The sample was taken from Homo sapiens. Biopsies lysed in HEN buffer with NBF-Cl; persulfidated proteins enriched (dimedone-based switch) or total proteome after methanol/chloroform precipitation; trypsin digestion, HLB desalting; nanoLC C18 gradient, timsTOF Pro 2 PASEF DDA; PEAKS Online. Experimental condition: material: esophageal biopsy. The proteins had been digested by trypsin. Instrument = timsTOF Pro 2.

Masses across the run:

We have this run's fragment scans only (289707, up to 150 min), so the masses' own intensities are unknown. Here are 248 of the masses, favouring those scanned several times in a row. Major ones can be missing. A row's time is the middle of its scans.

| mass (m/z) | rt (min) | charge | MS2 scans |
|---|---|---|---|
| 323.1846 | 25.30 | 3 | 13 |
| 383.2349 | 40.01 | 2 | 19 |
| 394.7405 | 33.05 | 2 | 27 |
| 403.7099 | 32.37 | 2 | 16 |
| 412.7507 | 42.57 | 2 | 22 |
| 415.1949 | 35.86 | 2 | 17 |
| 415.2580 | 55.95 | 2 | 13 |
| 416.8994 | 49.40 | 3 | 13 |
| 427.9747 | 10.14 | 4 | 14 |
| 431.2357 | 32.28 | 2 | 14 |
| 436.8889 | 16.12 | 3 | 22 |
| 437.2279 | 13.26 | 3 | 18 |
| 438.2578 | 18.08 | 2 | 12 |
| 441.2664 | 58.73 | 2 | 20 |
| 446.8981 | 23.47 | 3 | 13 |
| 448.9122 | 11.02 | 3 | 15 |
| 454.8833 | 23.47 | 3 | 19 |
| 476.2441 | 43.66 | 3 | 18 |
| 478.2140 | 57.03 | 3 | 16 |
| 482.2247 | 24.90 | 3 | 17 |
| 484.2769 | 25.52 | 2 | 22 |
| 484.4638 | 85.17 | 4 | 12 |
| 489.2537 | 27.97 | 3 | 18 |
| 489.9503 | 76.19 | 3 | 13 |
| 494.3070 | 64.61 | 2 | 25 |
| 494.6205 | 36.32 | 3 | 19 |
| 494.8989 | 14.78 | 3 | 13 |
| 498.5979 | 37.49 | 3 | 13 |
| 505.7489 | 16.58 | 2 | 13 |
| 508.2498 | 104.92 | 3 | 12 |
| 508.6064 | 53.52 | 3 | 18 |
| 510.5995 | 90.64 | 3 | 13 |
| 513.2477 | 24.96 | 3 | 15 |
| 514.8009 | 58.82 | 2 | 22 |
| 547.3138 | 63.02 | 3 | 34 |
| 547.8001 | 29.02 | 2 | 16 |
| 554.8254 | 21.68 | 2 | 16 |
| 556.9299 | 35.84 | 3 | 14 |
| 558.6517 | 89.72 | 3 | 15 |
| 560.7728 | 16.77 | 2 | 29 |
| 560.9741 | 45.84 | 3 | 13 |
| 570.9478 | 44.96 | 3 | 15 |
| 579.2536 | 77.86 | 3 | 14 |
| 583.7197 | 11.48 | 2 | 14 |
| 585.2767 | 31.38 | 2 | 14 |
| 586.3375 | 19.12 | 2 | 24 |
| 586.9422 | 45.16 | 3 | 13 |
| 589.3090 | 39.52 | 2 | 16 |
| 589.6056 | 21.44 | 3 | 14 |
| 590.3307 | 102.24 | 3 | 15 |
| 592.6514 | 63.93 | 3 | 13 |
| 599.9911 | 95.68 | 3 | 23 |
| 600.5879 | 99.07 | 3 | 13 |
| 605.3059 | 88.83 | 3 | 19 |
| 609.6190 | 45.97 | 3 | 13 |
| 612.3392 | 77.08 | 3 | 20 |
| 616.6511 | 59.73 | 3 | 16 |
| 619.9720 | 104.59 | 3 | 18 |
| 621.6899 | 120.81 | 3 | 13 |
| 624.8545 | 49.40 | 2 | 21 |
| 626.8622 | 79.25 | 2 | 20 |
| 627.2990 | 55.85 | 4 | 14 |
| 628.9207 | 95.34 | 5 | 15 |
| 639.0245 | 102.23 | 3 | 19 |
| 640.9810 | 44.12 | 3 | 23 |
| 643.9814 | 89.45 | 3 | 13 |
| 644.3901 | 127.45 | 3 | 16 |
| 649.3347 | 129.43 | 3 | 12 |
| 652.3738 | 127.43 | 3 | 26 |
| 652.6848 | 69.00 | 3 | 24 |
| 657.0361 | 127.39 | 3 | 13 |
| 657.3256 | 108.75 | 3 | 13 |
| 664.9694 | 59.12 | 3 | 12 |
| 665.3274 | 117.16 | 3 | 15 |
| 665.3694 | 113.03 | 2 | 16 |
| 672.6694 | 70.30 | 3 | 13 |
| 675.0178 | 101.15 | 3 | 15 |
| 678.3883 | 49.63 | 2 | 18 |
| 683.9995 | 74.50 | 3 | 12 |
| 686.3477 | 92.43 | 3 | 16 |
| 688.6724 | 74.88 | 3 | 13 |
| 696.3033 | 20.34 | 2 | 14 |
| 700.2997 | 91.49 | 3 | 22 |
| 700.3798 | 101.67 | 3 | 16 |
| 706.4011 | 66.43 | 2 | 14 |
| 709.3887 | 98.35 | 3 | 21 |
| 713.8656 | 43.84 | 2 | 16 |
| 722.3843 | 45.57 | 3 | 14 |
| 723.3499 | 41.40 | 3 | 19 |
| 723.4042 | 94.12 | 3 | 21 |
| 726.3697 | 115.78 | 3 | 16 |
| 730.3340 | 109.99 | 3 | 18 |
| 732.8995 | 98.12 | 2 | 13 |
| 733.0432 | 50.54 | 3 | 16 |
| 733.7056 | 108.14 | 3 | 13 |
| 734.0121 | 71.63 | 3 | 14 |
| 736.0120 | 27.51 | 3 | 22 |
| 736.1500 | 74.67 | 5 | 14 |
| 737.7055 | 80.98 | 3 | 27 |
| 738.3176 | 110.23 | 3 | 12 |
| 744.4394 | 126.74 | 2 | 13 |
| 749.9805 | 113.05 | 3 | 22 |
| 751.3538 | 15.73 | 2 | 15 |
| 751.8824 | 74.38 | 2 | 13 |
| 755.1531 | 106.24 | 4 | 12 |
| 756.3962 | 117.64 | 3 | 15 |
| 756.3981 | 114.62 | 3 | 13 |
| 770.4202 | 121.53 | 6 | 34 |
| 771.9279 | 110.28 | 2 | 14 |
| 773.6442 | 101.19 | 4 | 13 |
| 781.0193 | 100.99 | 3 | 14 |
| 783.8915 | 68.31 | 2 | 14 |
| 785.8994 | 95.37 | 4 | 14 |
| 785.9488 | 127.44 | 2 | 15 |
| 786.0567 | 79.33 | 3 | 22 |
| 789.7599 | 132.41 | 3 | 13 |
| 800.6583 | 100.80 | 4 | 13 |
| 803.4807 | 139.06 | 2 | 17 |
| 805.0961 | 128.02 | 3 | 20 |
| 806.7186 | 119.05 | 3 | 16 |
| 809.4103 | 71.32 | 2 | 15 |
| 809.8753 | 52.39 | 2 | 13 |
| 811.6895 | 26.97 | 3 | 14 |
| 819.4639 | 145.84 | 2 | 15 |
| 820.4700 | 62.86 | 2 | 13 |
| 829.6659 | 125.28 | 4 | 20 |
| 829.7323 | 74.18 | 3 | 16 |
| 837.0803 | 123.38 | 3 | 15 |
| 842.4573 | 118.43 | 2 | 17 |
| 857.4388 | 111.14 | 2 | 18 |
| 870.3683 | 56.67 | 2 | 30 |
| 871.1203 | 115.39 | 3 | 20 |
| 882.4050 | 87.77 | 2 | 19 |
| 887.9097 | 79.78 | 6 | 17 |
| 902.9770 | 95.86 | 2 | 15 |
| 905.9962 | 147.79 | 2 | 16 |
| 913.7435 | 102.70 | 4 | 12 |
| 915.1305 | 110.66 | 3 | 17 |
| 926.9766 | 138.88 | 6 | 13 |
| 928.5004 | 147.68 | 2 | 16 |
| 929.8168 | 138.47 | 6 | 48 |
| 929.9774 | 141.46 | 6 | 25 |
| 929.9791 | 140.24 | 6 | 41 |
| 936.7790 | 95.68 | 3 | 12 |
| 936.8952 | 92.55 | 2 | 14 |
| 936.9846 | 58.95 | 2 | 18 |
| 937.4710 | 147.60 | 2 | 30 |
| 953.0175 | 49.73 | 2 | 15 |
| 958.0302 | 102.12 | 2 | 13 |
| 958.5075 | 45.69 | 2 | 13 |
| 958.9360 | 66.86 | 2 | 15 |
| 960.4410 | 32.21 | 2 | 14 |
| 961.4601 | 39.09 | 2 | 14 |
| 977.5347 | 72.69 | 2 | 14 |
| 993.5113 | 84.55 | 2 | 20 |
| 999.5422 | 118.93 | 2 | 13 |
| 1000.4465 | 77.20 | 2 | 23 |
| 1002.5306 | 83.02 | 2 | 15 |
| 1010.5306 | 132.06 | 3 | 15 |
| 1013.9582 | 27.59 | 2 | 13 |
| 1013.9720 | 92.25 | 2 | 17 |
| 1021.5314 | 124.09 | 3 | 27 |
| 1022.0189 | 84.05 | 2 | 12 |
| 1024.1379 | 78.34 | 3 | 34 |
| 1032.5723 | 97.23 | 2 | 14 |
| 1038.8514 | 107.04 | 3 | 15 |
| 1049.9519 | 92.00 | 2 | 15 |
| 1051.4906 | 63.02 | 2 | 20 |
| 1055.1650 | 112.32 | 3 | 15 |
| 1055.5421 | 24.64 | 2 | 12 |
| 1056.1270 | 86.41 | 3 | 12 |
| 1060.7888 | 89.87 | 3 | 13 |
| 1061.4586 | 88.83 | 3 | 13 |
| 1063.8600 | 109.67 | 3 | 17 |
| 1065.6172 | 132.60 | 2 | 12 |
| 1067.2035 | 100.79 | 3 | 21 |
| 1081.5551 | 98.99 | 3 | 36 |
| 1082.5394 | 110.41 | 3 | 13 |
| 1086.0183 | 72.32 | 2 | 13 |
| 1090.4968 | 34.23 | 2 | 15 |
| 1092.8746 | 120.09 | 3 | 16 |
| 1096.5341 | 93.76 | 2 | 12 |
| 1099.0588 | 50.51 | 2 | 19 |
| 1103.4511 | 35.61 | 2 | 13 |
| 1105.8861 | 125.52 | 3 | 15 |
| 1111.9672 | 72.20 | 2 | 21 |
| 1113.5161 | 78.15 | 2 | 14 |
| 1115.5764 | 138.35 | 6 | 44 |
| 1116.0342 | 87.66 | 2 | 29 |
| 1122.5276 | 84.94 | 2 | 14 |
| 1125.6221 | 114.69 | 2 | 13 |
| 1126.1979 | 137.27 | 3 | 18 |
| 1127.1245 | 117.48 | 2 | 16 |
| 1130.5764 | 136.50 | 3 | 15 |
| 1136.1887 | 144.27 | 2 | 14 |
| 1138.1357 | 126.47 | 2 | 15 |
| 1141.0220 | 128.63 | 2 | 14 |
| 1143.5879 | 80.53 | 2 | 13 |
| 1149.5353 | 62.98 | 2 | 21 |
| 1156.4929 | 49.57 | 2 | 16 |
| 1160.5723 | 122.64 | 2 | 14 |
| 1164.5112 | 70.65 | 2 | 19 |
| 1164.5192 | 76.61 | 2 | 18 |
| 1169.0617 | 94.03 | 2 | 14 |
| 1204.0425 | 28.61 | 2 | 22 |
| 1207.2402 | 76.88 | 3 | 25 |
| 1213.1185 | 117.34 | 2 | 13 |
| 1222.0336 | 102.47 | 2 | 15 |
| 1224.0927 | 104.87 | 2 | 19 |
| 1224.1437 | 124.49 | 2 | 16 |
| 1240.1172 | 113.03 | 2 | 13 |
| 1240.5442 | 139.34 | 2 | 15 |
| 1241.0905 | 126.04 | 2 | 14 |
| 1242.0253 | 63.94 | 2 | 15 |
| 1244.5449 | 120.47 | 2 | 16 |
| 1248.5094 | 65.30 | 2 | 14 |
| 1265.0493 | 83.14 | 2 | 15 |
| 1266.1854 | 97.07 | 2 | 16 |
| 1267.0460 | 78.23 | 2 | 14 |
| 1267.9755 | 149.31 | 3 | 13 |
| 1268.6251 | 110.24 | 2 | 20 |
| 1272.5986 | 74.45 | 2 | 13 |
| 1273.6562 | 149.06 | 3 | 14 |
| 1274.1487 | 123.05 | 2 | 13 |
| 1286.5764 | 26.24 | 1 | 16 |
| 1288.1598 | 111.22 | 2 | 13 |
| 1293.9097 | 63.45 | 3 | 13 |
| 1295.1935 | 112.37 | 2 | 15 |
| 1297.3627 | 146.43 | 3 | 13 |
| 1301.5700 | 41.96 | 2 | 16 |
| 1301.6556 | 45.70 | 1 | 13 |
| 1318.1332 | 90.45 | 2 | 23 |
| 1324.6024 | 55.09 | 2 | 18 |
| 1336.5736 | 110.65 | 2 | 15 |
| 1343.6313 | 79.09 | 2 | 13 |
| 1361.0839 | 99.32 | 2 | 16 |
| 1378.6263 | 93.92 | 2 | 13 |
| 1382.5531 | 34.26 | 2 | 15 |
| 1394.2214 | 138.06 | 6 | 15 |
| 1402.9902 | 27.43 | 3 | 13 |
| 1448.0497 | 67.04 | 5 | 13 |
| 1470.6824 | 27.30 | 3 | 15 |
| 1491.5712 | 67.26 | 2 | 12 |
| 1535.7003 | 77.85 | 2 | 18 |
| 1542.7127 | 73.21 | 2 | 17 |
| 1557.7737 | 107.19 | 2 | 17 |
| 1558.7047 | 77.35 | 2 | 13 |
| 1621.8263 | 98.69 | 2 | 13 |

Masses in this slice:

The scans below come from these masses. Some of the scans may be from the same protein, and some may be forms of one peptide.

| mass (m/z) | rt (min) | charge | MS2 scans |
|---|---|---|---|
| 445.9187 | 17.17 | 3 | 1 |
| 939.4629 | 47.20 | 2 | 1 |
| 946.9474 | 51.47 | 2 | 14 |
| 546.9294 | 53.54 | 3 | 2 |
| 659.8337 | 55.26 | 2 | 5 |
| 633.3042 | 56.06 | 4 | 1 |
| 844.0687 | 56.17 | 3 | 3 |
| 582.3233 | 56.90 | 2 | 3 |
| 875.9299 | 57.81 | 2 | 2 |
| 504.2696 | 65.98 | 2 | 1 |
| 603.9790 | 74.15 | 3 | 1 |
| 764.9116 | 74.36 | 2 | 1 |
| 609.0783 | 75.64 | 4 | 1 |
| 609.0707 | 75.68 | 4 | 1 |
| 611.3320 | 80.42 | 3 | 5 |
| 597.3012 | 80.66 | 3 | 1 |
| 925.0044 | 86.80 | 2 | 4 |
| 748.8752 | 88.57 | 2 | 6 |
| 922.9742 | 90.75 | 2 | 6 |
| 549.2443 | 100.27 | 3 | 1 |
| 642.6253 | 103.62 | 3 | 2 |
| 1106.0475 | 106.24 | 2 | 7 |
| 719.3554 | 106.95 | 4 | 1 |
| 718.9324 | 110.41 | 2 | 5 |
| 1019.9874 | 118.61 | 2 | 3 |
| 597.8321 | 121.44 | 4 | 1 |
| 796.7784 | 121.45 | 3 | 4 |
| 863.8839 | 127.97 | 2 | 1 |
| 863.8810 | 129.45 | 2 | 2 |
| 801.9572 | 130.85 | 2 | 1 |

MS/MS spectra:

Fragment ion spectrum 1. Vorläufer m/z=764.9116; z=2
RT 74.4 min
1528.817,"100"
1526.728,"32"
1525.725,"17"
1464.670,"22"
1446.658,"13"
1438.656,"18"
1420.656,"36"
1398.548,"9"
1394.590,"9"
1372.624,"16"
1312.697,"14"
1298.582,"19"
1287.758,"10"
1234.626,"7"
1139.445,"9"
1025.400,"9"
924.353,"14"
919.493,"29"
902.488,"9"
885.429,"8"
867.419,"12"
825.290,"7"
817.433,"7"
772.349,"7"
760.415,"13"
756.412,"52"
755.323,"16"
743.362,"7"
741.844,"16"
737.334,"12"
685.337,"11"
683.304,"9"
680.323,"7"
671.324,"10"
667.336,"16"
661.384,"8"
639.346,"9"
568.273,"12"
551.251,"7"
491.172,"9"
Assigned peaks: 756.412 [precursor-NH3 2+] | 902.488 [y_7] | 1528.817 [precursor]
Shortlist:
1. EELAALDKEIEIR [0.60]
Source protein: Polyunsaturated fatty acid lipoxygenase ALOX15 (ALOX15, P16050), if the peptide is right

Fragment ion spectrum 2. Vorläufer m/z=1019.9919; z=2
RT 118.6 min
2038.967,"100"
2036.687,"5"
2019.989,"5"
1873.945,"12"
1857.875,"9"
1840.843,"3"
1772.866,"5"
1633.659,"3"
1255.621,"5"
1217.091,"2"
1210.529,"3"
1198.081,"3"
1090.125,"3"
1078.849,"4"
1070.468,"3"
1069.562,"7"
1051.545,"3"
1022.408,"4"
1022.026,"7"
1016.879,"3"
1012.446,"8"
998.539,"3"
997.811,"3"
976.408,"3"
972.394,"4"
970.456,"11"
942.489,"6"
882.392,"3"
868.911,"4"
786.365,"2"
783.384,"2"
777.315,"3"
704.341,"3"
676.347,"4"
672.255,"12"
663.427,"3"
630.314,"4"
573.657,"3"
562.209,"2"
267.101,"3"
Assigned peaks: 267.101 [y_2] | 672.255 [y_5] | 1051.545 [b_10-H2O] | 1069.562 [b_10] | 1772.866 [b_16] | 1873.945 [b_17] | 2038.967 [precursor]
Shortlist:
1. ALKNNSNDIVNAIM(diox)ELTM(ox) [0.40]
Source protein: Nascent polypeptide-associated complex subunit alpha (NACA, Q13765), if the peptide is right

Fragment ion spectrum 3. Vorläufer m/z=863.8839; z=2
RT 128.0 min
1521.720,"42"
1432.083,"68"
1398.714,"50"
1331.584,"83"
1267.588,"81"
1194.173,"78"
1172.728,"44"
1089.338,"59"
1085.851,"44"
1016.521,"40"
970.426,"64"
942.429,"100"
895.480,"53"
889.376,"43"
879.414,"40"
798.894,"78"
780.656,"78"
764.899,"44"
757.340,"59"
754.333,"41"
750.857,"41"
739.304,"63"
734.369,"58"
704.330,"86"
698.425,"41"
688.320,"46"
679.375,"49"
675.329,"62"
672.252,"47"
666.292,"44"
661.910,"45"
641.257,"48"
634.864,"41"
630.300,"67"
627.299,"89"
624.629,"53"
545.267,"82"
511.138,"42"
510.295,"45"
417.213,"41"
Assigned peaks: no assignments
Shortlist: unknown

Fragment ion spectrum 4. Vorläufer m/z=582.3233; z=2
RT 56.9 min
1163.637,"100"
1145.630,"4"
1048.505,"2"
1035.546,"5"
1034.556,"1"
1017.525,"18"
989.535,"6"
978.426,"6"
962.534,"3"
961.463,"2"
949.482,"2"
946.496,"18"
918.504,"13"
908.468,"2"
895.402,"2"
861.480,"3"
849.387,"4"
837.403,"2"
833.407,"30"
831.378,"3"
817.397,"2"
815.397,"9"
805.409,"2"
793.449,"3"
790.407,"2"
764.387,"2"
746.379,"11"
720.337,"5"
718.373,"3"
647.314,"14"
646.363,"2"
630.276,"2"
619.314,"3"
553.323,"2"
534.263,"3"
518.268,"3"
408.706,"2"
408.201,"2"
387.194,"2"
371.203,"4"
Assigned peaks: 371.203 [b_3] | 408.201 [b_7-H2O 2+] | 518.268 [b_4] | 619.314 [a_5] | 630.276 [b_5-NH3] | 647.314 [b_5] | 746.379 [b_6] | 793.449 [y_7] | 815.397 [b_7-H2O] | 833.407 [b_7] | 908.468 [y_8] | 918.504 [a_8] | 946.496 [b_8] | 989.535 [y_9-H2O] | 1017.525 [b_9] | 1163.637 [precursor]
Shortlist:
1. RVDFEVSLAK [0.99]
Source protein: Polyunsaturated fatty acid lipoxygenase ALOX15 (ALOX15, P16050)

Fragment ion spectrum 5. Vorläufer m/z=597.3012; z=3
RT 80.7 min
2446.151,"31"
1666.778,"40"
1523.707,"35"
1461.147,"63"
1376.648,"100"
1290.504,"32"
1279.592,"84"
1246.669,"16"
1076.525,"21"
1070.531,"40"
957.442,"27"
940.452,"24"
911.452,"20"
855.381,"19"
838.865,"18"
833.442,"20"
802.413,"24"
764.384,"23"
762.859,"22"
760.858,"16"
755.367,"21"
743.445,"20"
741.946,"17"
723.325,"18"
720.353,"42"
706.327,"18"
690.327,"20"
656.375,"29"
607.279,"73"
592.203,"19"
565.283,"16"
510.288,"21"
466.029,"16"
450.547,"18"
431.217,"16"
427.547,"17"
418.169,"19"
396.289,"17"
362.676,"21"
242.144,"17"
Assigned peaks: 607.279 [y_6] | 720.353 [y_7] | 802.413 [y_15 2+] | 833.442 [y_8] | 957.442 [b_8] | 1070.531 [b_9] | 1246.669 [y_12]
Shortlist:
1. WGNWKDGLILNM(ox)AGAK [0.90]
Source protein: Polyunsaturated fatty acid lipoxygenase ALOX15 (ALOX15, P16050)

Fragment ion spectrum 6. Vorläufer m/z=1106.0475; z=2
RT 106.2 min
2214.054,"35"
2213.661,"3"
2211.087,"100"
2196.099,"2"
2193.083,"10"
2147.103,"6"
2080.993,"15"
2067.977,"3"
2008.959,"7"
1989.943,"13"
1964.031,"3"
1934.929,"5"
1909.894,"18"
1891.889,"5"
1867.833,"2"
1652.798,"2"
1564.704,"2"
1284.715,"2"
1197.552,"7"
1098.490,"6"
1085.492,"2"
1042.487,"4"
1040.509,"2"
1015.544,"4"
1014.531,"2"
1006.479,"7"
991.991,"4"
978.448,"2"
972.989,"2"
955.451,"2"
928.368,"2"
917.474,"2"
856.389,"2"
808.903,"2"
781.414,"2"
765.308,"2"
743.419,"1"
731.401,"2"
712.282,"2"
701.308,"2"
Assigned peaks: 701.308 [b_6-CH4SO] | 731.401 [y_7] | 765.308 [b_6] | 928.368 [b_7] | 955.451 [b_16 2+] | 991.991 [y_17 2+] | 1014.531 [y_10] | 1040.509 [b_18 2+] | 1197.552 [b_9] | 1891.889 [b_16-H2O] | 1909.894 [b_16] | 2008.959 [b_17] | 2080.993 [y_18-NH3] | 2211.087 [precursor]
Shortlist:
1. LDM(ox)PYEYLRPSVVENSVAI [0.90]
Source protein: Polyunsaturated fatty acid lipoxygenase ALOX15 (ALOX15, P16050)

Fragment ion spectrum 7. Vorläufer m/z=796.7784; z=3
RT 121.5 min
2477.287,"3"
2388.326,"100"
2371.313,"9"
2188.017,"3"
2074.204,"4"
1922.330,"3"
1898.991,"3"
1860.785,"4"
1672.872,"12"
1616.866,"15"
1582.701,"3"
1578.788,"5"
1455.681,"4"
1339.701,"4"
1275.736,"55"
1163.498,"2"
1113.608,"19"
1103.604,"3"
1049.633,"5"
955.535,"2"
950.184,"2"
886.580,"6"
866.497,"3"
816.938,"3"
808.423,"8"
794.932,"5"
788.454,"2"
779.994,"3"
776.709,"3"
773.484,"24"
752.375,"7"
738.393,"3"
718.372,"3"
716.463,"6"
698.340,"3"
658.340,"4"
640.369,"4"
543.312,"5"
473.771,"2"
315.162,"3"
Assigned peaks: 315.162 [b_3] | 658.340 [b_6] | 716.463 [y_6] | 773.484 [y_7] | 808.423 [b_14 2+] | 886.580 [y_8] | 1049.633 [y_9] | 1113.608 [b_10] | 1275.736 [y_11] | 1339.701 [b_12] | 1672.872 [b_15] | 2074.204 [y_18] | 2388.326 [precursor]
Shortlist:
1. GKETELKVEVPEYLGPLLFVK [0.90]
Source protein: Polyunsaturated fatty acid lipoxygenase ALOX15 (ALOX15, P16050)

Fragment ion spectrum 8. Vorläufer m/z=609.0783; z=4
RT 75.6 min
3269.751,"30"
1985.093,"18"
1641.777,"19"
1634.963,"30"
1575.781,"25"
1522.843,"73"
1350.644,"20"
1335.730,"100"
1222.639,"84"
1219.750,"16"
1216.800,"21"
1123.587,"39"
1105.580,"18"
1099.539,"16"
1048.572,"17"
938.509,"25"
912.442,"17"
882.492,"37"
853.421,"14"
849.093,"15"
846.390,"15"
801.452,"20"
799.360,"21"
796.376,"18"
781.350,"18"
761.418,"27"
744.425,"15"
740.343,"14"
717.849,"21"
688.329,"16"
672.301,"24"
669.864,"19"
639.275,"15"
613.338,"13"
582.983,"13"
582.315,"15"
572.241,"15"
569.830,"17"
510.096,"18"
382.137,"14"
Assigned peaks: 572.241 [b_6] | 744.425 [y_7] | 761.418 [y_14 2+] | 781.350 [b_8-H2O] | 799.360 [b_8] | 801.452 [y_8] | 912.442 [b_9] | 938.509 [y_9] | 1048.572 [y_10-H2O] | 1105.580 [y_11-H2O] | 1123.587 [y_11] | 1222.639 [y_12] | 1335.730 [y_13] | 1350.644 [b_13-NH3]
Shortlist:
1. AGSNNQVQLWLVGQHGEAALGKR [0.90]
Source protein: Polyunsaturated fatty acid lipoxygenase ALOX15 (ALOX15, P16050)

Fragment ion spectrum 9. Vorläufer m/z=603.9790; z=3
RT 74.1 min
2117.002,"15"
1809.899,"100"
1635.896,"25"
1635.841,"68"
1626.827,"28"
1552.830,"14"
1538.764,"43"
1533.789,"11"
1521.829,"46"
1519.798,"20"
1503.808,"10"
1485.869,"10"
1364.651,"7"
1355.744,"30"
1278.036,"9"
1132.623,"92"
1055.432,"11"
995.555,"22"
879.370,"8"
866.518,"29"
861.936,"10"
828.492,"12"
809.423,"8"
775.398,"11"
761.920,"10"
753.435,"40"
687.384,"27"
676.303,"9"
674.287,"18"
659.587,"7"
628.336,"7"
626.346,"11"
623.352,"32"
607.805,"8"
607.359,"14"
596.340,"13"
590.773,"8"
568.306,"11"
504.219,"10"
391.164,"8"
Assigned peaks: 607.359 [y_5-H2O] | 623.352 [y_10 2+] | 687.384 [y_11 2+] | 753.435 [y_6] | 809.423 [y_13-H2O 2+] | 861.936 [y_14 2+] | 866.518 [y_7] | 995.555 [y_8] | 1132.623 [y_9] | 1355.744 [y_11-H2O] | 1503.808 [y_12-NH3] | 1635.841 [b_14]
Shortlist:
1. SSDFQLHELQSHLLR [0.99]
Source protein: Polyunsaturated fatty acid lipoxygenase ALOX15 (ALOX15, P16050)

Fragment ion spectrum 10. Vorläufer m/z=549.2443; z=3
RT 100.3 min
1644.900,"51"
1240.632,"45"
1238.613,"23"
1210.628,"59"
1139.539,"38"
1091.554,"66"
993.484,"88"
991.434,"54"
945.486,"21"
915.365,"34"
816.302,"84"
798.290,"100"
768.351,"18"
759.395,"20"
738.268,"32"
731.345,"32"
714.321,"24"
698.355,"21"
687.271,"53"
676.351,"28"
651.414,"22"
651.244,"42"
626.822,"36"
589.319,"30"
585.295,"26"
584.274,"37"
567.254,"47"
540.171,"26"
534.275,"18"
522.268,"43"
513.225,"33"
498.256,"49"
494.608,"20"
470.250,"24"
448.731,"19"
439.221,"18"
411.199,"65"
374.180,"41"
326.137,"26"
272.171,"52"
Assigned peaks: 272.171 [y_2] | 567.254 [y_9 2+] | 584.274 [b_6] | 687.271 [y_5] | 714.321 [b_7-NH3] | 731.345 [b_7] | 798.290 [y_6-H2O] | 816.302 [y_6] | 915.365 [y_7]
Shortlist:
1. NPPGFAFVEFEDPR plus an aluminium ion in place of three protons (+23.958 Da), site not determined [0.40]
Source protein: Serine/arginine-rich splicing factor 3 (SRSF3, P84103) (or a close relative), if the peptide is right

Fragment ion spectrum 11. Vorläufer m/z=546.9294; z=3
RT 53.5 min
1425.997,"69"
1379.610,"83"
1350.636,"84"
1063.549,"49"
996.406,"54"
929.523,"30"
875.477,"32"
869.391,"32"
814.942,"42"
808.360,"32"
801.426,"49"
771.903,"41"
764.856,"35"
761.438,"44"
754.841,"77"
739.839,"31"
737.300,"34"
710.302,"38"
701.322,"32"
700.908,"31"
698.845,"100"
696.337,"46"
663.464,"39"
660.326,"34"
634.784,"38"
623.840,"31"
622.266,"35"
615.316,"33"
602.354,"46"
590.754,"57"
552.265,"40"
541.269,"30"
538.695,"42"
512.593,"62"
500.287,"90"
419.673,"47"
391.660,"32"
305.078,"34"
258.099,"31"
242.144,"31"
Assigned peaks: no assignments
Shortlist: unknown

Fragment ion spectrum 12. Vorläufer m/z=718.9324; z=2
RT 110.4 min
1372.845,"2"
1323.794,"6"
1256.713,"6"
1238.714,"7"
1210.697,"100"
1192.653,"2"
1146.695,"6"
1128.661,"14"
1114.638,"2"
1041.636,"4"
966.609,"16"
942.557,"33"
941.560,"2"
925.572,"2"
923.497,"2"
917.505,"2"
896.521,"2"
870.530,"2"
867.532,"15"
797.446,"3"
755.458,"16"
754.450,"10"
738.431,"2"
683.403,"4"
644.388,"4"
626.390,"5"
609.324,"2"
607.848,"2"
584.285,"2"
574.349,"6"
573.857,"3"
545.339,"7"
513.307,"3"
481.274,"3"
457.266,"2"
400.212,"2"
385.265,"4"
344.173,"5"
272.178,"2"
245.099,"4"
Assigned peaks: 513.307 [y_4] | 626.390 [y_5] | 683.403 [b_6] | 754.450 [y_6] | 867.532 [y_7] | 966.609 [y_8] | 1146.695 [y_10-CH4SO] | 1210.697 [y_10] | 1323.794 [y_11]
Shortlist:
1. LLPM(ox)VIQLQLPR [0.99]
Source protein: Polyunsaturated fatty acid lipoxygenase ALOX15 (ALOX15, P16050)

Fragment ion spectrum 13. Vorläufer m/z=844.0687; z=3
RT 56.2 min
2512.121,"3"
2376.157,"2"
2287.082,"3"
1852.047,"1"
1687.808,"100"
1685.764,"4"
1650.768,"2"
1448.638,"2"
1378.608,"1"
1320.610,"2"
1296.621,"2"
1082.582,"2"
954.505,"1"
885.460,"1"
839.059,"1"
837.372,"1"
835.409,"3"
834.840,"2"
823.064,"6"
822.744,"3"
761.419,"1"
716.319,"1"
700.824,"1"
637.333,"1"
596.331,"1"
Assigned peaks: 716.319 [y_12-NH3 2+] | 822.744 [precursor-CH4SO 3+] | 954.505 [b_9] | 1082.582 [b_10] | 1448.638 [y_12] | 2287.082 [b_20]
Shortlist:
1. RQPVM(ox)VAVGQHEEEYFSGPEPK [0.60]
Source protein: Polyunsaturated fatty acid lipoxygenase ALOX15 (ALOX15, P16050), if the peptide is right

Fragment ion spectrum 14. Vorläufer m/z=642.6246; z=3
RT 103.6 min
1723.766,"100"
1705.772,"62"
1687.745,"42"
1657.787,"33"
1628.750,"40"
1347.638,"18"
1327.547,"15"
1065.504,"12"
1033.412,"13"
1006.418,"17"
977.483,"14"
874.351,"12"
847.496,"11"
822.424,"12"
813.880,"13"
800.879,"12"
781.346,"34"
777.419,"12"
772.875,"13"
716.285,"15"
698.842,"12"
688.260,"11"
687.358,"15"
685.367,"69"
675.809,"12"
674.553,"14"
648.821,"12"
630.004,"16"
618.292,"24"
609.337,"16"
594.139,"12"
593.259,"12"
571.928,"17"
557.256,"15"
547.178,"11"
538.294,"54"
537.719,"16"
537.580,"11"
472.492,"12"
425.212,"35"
Assigned peaks: 425.212 [y_3] | 538.294 [y_4] | 685.367 [y_5] | 813.880 [y_14 2+] | 1705.772 [y_15-H2O] | 1723.766 [y_15]
Shortlist:
1. TTPPVLDSDGSFFLYSR + an aluminium ion in place of three protons (+23.958 Da) (site open) [0.40]
Source protein: Immunoglobulin heavy constant gamma 4 (IGHG4, P01861), if the peptide is right

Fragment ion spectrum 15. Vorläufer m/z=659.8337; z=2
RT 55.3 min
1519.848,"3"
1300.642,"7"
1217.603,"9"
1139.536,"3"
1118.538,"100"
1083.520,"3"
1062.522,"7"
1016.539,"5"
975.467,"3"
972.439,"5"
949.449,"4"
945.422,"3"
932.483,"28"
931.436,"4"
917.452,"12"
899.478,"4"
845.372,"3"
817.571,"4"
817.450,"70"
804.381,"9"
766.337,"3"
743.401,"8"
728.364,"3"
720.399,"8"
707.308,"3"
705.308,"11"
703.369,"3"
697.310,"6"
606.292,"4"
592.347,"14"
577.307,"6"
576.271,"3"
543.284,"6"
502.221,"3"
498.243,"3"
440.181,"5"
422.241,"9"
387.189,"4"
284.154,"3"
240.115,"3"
Assigned peaks: 387.189 [b_4] | 422.241 [y_3] | 502.221 [b_5] | 592.347 [y_5] | 703.369 [y_6-NH3] | 720.399 [y_6] | 766.337 [b_8-H2O] | 817.450 [y_7] | 932.483 [y_8] | 1118.538 [y_10] | 1217.603 [y_11]
Shortlist:
1. TVGEDPQGLFQK [0.99]
Source protein: Polyunsaturated fatty acid lipoxygenase ALOX15 (ALOX15, P16050)

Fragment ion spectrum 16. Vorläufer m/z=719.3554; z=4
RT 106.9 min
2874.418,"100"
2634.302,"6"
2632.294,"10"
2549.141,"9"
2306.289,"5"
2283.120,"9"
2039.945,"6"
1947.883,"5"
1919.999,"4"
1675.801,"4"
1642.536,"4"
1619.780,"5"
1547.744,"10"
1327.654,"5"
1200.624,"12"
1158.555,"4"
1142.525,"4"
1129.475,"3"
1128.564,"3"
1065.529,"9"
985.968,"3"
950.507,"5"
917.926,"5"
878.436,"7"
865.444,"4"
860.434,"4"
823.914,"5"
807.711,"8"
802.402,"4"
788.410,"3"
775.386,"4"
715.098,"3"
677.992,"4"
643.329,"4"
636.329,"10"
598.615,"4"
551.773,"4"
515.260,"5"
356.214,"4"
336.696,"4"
Assigned peaks: 356.214 [b_3] | 636.329 [b_12 2+] | 715.098 [precursor-NH3 4+] | 802.402 [y_12 2+] | 823.914 [b_15 2+] | 878.436 [y_14-H2O 2+] | 950.507 [y_7] | 1065.529 [y_8] | 1200.624 [b_11] | 1327.654 [y_10] | 1547.744 [b_14] | 2039.945 [b_18] | 2283.120 [y_19] | 2632.294 [y_22] | 2874.418 [precursor]
Shortlist:
1. LELVHHGPM(ox)AVAFEVYDDFLHYKK [0.90]
Source protein: Dipeptidyl peptidase 1 (CTSC, P53634)

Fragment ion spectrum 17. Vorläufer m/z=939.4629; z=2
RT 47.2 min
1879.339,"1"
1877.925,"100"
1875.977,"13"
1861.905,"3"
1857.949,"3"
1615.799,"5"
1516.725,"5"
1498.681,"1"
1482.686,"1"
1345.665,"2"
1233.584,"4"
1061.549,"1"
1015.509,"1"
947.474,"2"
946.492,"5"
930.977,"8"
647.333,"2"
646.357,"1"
Assigned peaks: 646.357 [b_6] | 647.333 [y_5] | 946.492 [y_8] | 1345.665 [y_12] | 1516.725 [y_14] | 1615.799 [y_15] | 1877.925 [precursor]
Shortlist:
1. VYVGNLGNN(deam)GNKTELER [0.75]
2. VYVGNLGNNGN(deam)KTELER [0.10]
3. VYVGNLGN(deam)NGNKTELER [0.05]
Same sequence; the site is what is uncertain.
Source protein: Serine/arginine-rich splicing factor 3 (SRSF3, P84103)

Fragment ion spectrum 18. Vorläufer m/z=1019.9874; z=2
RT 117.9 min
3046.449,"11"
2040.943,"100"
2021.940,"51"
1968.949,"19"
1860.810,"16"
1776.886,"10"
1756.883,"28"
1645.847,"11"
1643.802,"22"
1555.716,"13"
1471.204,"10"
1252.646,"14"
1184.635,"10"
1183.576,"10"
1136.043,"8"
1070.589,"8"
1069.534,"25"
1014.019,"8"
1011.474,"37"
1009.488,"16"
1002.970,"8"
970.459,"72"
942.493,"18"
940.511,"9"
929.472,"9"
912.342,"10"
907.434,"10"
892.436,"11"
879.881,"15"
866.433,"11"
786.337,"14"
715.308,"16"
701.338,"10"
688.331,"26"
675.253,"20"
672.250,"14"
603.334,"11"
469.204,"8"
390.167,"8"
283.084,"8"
Assigned peaks: 672.250 [y_5] | 929.472 [b_17 2+] | 1011.474 [precursor-NH3 2+] | 1643.802 [b_15] | 1756.883 [b_16]
Shortlist:
1. ALKNNSNDIVNAIM(ox)ELTM(diox) [0.40]
Source protein: Nascent polypeptide-associated complex subunit alpha (NACA, Q13765), if the peptide is right

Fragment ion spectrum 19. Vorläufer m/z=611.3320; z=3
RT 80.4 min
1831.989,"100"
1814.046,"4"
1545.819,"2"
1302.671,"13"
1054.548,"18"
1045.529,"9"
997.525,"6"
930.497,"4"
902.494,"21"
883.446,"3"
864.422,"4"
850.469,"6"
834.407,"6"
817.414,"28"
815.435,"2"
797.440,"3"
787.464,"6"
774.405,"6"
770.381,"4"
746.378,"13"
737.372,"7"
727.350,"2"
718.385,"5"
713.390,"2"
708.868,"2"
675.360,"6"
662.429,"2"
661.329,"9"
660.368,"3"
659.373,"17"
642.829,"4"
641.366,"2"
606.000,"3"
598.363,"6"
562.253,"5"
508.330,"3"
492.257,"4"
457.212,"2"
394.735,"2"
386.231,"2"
Assigned peaks: 562.253 [b_4] | 641.366 [y_5-H2O] | 642.829 [b_11-H2O 2+] | 659.373 [y_5] | 718.385 [a_6] | 746.378 [b_6] | 787.464 [y_6] | 817.414 [b_7] | 902.494 [y_7] | 930.497 [b_8] | 1045.529 [b_9] | 1302.671 [b_11] | 1831.989 [precursor]
Shortlist:
1. FREELAALDKEIEIR [0.99]
Source protein: Polyunsaturated fatty acid lipoxygenase ALOX15 (ALOX15, P16050)

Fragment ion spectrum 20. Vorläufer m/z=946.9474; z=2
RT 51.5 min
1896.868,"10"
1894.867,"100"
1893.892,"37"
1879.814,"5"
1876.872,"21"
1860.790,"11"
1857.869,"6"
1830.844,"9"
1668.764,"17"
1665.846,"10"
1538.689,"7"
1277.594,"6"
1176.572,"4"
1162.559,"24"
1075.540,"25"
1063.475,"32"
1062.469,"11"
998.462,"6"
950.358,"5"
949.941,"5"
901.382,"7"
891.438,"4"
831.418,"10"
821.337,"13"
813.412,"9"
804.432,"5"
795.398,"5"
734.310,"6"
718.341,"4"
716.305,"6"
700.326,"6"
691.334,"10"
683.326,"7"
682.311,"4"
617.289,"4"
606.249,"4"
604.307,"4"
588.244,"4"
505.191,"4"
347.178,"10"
Assigned peaks: no assignments
Shortlist: unidentified

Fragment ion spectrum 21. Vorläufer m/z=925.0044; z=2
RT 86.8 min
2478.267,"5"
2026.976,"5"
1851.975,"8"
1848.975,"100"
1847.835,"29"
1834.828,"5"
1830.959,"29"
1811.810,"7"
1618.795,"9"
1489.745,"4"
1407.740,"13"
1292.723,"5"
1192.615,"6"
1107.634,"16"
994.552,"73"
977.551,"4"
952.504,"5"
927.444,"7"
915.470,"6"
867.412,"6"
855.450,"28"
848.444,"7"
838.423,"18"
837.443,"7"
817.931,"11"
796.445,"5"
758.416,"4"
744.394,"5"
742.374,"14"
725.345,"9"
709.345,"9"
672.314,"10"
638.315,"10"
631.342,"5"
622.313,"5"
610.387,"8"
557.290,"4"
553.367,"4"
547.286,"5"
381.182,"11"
Assigned peaks: 725.345 [b_7-NH3] | 742.374 [b_7] | 837.443 [b_8-H2O] | 838.423 [b_8-NH3] | 855.450 [b_8] | 994.552 [y_9] | 1107.634 [y_10]
Shortlist:
1. DIKGDNVLINTYSGVLK [0.60]
Source protein: Mitogen-activated protein kinase kinase kinase 5 (MAP3K5, Q99683), if the peptide is right

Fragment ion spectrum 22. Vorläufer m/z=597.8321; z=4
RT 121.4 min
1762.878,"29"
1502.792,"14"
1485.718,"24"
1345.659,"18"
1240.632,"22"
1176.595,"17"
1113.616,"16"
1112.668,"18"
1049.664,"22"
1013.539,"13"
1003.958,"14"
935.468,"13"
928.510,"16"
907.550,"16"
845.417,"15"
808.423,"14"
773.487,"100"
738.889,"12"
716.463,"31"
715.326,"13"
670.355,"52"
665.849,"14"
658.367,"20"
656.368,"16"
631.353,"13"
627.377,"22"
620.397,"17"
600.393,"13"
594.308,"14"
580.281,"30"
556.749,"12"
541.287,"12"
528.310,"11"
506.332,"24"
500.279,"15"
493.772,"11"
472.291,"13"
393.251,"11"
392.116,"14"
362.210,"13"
Same neutral mass as scan 7, at another charge and at about the same time. Shared peaks include that scan's b_10, b_14 2+, y_6 and y_7.
Assigned peaks: 393.251 [y_3] | 506.332 [y_4] | 670.355 [b_12 2+] | 716.463 [y_6] | 773.487 [y_7] | 808.423 [b_14 2+] | 1113.616 [b_10] | 1485.718 [b_13-NH3] | 1502.792 [b_13]
Shortlist:
1. GKETELKVEVPEYLGPLLFVK [0.90]
Source protein: Polyunsaturated fatty acid lipoxygenase ALOX15 (ALOX15, P16050)

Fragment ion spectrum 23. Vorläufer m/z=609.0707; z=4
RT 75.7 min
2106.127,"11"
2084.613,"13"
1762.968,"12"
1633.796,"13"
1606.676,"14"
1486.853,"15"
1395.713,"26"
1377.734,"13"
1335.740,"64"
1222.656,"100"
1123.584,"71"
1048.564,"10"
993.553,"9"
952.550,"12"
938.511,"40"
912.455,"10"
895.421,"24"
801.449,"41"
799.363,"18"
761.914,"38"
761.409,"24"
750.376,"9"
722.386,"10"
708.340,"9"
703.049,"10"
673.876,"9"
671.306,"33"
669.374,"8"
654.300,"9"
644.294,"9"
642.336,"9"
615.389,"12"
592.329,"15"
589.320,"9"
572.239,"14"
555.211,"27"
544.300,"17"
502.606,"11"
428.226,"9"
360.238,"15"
The same precursor as scan 8 and at about the same time. Recurring here: scan 8's b_8, b_9, y_8, y_9, y_11, y_12, y_13 and y_14 2+.
Assigned peaks: 428.226 [QLW internal] | 555.211 [b_6-NH3] | 572.239 [b_6] | 615.389 [y_6] | 671.306 [b_7] | 761.409 [y_14 2+] | 761.914 [y_14 2+ M+1] | 799.363 [b_8] | 801.449 [y_8] | 895.421 [b_9-NH3] | 912.455 [b_9] | 938.511 [y_9] | 1048.564 [y_10-H2O] | 1123.584 [y_11] | 1222.656 [y_12] | 1335.740 [y_13] | 1762.968 [y_16]
Shortlist:
1. AGSNNQVQLWLVGQHGEAALGKR [0.99]
Source protein: Polyunsaturated fatty acid lipoxygenase ALOX15 (ALOX15, P16050)

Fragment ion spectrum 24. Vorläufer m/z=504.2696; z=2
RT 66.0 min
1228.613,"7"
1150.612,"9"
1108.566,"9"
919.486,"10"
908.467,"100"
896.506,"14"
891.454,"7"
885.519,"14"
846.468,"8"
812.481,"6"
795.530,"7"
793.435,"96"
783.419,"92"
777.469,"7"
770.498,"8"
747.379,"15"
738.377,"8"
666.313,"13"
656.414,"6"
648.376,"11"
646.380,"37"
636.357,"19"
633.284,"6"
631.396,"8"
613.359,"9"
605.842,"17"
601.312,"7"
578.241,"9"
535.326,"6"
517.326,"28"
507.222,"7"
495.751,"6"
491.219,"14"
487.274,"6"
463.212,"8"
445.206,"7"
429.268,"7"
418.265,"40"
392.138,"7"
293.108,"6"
Compared with scan 4, this peptide measures about 156.11 Da lighter. The peaks in common include scan 4's y_7 and y_8. Shifted by that mass: that scan's b_5 to 491.219 (b_4 here).
Assigned peaks: 418.265 [y_4] | 491.219 [b_4] | 495.751 [precursor-NH3 2+] | 517.326 [y_5] | 646.380 [y_6] | 793.435 [y_7] | 891.454 [y_8-NH3] | 908.467 [y_8]
Shortlist:
1. VDFEVSLAK [0.99]
Source protein: Polyunsaturated fatty acid lipoxygenase ALOX15 (ALOX15, P16050)

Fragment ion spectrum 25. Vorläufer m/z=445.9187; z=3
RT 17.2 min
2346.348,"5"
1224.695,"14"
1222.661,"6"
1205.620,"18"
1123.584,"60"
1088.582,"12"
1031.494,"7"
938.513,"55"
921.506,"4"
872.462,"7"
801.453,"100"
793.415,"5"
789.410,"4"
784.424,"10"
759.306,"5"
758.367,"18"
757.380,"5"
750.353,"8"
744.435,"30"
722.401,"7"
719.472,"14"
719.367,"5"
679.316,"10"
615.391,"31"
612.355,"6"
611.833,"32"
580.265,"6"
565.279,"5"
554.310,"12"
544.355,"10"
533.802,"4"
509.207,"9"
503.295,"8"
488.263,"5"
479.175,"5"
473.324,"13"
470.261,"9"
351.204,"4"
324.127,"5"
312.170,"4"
Compared with scan 23, this peptide measures about 1097.52 Da lighter. The peaks in common include that scan's y_6, y_8, y_9, y_11 and y_12.
Assigned peaks: 324.127 [HGE internal] | 544.355 [y_5] | 611.833 [y_12 2+] | 615.391 [y_6] | 744.435 [y_7] | 784.424 [y_8-NH3] | 801.453 [y_8] | 938.513 [y_9] | 1123.584 [y_11] | 1222.661 [y_12]
Shortlist:
1. LVGQHGEAALGKR [0.99]
Source protein: Polyunsaturated fatty acid lipoxygenase ALOX15 (ALOX15, P16050)

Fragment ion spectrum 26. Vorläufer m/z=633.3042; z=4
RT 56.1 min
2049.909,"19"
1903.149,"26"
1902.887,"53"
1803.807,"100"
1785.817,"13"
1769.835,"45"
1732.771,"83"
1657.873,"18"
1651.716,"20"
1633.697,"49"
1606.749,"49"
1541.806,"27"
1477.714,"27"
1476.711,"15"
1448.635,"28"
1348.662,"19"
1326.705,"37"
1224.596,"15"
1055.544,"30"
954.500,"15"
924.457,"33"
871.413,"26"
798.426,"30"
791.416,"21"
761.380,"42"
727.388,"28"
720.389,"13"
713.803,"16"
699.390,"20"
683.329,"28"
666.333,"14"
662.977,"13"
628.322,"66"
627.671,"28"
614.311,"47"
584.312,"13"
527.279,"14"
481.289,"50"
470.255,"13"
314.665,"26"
Assigned peaks: 314.665 [b_5 2+] | 470.255 [y_4] | 481.289 [b_4] | 527.279 [y_5] | 614.311 [y_6] | 628.322 [b_5] | 666.333 [b_12-NH3 2+] | 699.390 [a_6] | 727.388 [b_6] | 761.380 [y_7] | 798.426 [b_7] | 924.457 [y_8] | 954.500 [b_9] | 1348.662 [b_12] | 1448.635 [y_12] | 1477.714 [b_13] | 1606.749 [b_14] | 1633.697 [y_14] | 1732.771 [y_15] | 1769.835 [b_15] | 1785.817 [y_16-H2O] | 1803.807 [y_16] | 1902.887 [y_17] | 2049.909 [y_18]
Shortlist:
1. RQPVM(ox)VAVGQHEEEYFSGPEPK [0.99]
Source protein: Polyunsaturated fatty acid lipoxygenase ALOX15 (ALOX15, P16050)

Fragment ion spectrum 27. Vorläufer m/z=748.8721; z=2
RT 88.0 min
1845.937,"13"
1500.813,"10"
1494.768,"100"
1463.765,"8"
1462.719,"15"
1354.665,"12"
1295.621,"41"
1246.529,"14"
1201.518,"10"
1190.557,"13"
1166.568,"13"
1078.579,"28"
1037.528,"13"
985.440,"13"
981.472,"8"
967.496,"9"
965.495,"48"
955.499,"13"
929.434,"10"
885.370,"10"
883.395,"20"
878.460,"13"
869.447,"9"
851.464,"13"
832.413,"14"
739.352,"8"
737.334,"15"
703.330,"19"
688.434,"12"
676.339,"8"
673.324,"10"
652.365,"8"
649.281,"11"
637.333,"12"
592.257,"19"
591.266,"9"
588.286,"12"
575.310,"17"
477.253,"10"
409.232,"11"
Assigned peaks: 637.333 [y_5] | 878.460 [y_7] | 965.495 [y_8] | 1078.579 [y_9] | 1354.665 [y_11]
Shortlist:
1. AAEM(ox)LSQLDLFSR [0.90]
Source protein: Immunoglobulin-binding protein 1 (IGBP1, P78318)

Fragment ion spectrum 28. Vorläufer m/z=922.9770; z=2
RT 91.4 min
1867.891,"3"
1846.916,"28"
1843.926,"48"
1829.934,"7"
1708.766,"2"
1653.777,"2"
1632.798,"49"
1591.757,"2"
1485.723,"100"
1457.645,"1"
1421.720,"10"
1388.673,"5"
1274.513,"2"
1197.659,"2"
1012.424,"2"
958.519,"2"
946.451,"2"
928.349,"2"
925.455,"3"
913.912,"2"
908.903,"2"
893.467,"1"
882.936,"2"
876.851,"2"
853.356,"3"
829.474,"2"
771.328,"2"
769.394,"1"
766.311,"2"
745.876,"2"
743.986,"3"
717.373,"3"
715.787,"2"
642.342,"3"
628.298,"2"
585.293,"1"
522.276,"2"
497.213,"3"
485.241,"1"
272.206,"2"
Assigned peaks: 829.474 [y_7] | 958.519 [y_8] | 1388.673 [y_12] | 1421.720 [y_13-CH4SO] | 1485.723 [y_13] | 1632.798 [y_14]
Shortlist:
1. LVFPPGM(ox)EELQAQLEK [0.90]
Source protein: Polyunsaturated fatty acid lipoxygenase ALOX15 (ALOX15, P16050)

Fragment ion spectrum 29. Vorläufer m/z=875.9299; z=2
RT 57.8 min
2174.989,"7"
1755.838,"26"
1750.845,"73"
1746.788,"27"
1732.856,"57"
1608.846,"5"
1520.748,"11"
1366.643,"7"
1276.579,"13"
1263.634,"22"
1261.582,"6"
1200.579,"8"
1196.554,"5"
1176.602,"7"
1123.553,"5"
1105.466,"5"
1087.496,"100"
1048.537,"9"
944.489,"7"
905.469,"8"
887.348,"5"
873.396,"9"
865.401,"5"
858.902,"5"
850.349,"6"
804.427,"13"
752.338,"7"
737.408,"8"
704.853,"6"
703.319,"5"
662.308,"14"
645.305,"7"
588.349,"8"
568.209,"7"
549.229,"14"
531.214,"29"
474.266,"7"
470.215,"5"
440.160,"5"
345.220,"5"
Assigned peaks: 345.220 [y_3] | 470.215 [b_5-H2O] | 474.266 [y_4] | 703.319 [b_7] | 850.349 [b_8] | 1048.537 [y_9] | 1176.602 [y_10] | 1263.634 [y_11] | 1520.748 [y_14] | 1750.845 [precursor]
Shortlist:
1. TESAVSQM(ox)QSVIELGR [0.90]
Source protein: Isoleucine--tRNA ligase, cytoplasmic (IARS1, P41252)
Further peaks fit a co-eluting peptide: DNFTAIPEGTNGVEER, 2+, precursor 874.90. Ions: 549.229 [b_5] | 662.308 [b_6] | 1087.496 [y_10] | 1200.579 [y_11]

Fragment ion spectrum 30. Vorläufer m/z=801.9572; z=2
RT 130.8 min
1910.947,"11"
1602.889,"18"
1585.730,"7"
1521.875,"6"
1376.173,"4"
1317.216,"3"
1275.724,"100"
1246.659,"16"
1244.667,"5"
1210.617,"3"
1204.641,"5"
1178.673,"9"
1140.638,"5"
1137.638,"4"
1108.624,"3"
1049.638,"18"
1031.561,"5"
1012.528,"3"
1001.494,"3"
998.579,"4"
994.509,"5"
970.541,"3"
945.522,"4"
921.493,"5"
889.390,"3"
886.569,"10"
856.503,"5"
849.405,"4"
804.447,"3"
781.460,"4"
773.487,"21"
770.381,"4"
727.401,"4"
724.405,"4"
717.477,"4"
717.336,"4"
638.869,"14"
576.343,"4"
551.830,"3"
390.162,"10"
Compared with scan 7, this peptide measures about 785.41 Da lighter. Shared peaks include scan 7's y_7, y_8, y_9 and y_11.
Assigned peaks: 390.162 [PEY internal] | 717.336 [b_6] | 773.487 [y_7] | 886.569 [y_8] | 1049.638 [y_9] | 1178.673 [y_10] | 1275.724 [y_11]
Shortlist:
1. VEVPEYLGPLLFVK [0.90]
Source protein: Polyunsaturated fatty acid lipoxygenase ALOX15 (ALOX15, P16050)

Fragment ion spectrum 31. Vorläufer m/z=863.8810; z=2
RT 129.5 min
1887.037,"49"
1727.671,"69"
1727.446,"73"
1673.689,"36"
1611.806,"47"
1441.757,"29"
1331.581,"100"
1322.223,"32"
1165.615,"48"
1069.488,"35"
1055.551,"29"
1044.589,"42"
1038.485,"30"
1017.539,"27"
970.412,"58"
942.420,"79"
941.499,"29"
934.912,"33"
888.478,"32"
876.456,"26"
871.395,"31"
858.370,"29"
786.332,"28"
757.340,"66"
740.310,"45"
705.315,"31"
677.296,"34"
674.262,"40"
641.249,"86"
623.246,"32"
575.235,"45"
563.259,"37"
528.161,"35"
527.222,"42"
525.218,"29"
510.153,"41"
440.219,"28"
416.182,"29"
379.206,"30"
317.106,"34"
Assigned peaks: no assignments
Shortlist: no reliable match

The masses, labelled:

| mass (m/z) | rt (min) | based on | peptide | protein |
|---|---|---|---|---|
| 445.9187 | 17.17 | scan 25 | LVGQHGEAALGKR | ALOX15 |
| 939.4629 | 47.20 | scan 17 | VYVGNLGNN(deam)GNKTELER (site uncertain) | SRSF3 |
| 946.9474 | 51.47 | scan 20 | not assigned | - |
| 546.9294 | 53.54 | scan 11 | not assigned | - |
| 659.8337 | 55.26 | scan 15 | TVGEDPQGLFQK | ALOX15 |
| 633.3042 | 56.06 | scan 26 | RQPVM(ox)VAVGQHEEEYFSGPEPK | ALOX15 |
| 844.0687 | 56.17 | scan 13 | RQPVM(ox)VAVGQHEEEYFSGPEPK (uncertain) | ALOX15, if the peptide is right |
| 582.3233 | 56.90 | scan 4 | RVDFEVSLAK | ALOX15 |
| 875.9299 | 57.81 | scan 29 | TESAVSQM(ox)QSVIELGR | IARS1 |
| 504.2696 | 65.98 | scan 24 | VDFEVSLAK | ALOX15 |
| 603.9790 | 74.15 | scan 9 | SSDFQLHELQSHLLR | ALOX15 |
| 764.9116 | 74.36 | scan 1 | EELAALDKEIEIR (uncertain) | ALOX15, if the peptide is right |
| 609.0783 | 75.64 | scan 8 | AGSNNQVQLWLVGQHGEAALGKR | ALOX15 |
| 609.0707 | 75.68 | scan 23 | AGSNNQVQLWLVGQHGEAALGKR | ALOX15 |
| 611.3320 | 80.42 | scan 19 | FREELAALDKEIEIR | ALOX15 |
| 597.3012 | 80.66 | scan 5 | WGNWKDGLILNM(ox)AGAK | ALOX15 |
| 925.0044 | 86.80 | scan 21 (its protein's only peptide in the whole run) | DIKGDNVLINTYSGVLK (uncertain) | MAP3K5, if the peptide is right (rests on one peptide) |
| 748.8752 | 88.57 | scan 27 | AAEM(ox)LSQLDLFSR | IGBP1 |
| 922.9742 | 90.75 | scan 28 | LVFPPGM(ox)EELQAQLEK | ALOX15 |
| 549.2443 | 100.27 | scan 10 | NPPGFAFVEFEDPR and an aluminium ion in place of three protons (+23.958 Da), position not fixed by the fragments (only a guess) | SRSF3 (or a close relative), if the peptide is right |
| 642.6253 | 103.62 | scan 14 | TTPPVLDSDGSFFLYSR plus an aluminium ion in place of three protons (+23.958 Da), site not determined (only a guess) | IGHG4, if the peptide is right |
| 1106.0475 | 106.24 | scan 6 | LDM(ox)PYEYLRPSVVENSVAI | ALOX15 |
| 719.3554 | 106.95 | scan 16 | LELVHHGPM(ox)AVAFEVYDDFLHYKK | CTSC |
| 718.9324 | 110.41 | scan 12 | LLPM(ox)VIQLQLPR | ALOX15 |
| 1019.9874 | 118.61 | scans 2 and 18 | ALKNNSNDIVNAIM(ox)ELTM(diox) (only a guess) | NACA, if the peptide is right |
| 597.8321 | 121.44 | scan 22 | GKETELKVEVPEYLGPLLFVK | ALOX15 |
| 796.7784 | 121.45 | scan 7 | GKETELKVEVPEYLGPLLFVK | ALOX15 |
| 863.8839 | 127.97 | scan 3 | not assigned | - |
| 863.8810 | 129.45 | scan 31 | not assigned | - |
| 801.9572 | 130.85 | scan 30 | VEVPEYLGPLLFVK | ALOX15 |

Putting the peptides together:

- Scans 4, 5, 6, 7, 8, 9, 12, 15, 19, 22, 23, 24, 25, 26, 28 and 30: 14 peptides of Polyunsaturated fatty acid lipoxygenase ALOX15 (ALOX15, P16050). These scans cover residues 16-38, 44-64, 115-126, 141-156, 171-180, 251-266, 311-322, 349-363, 599-620, 626-640 and 644-662 of its 662 residues. Scans 1 and 13 may belong here too.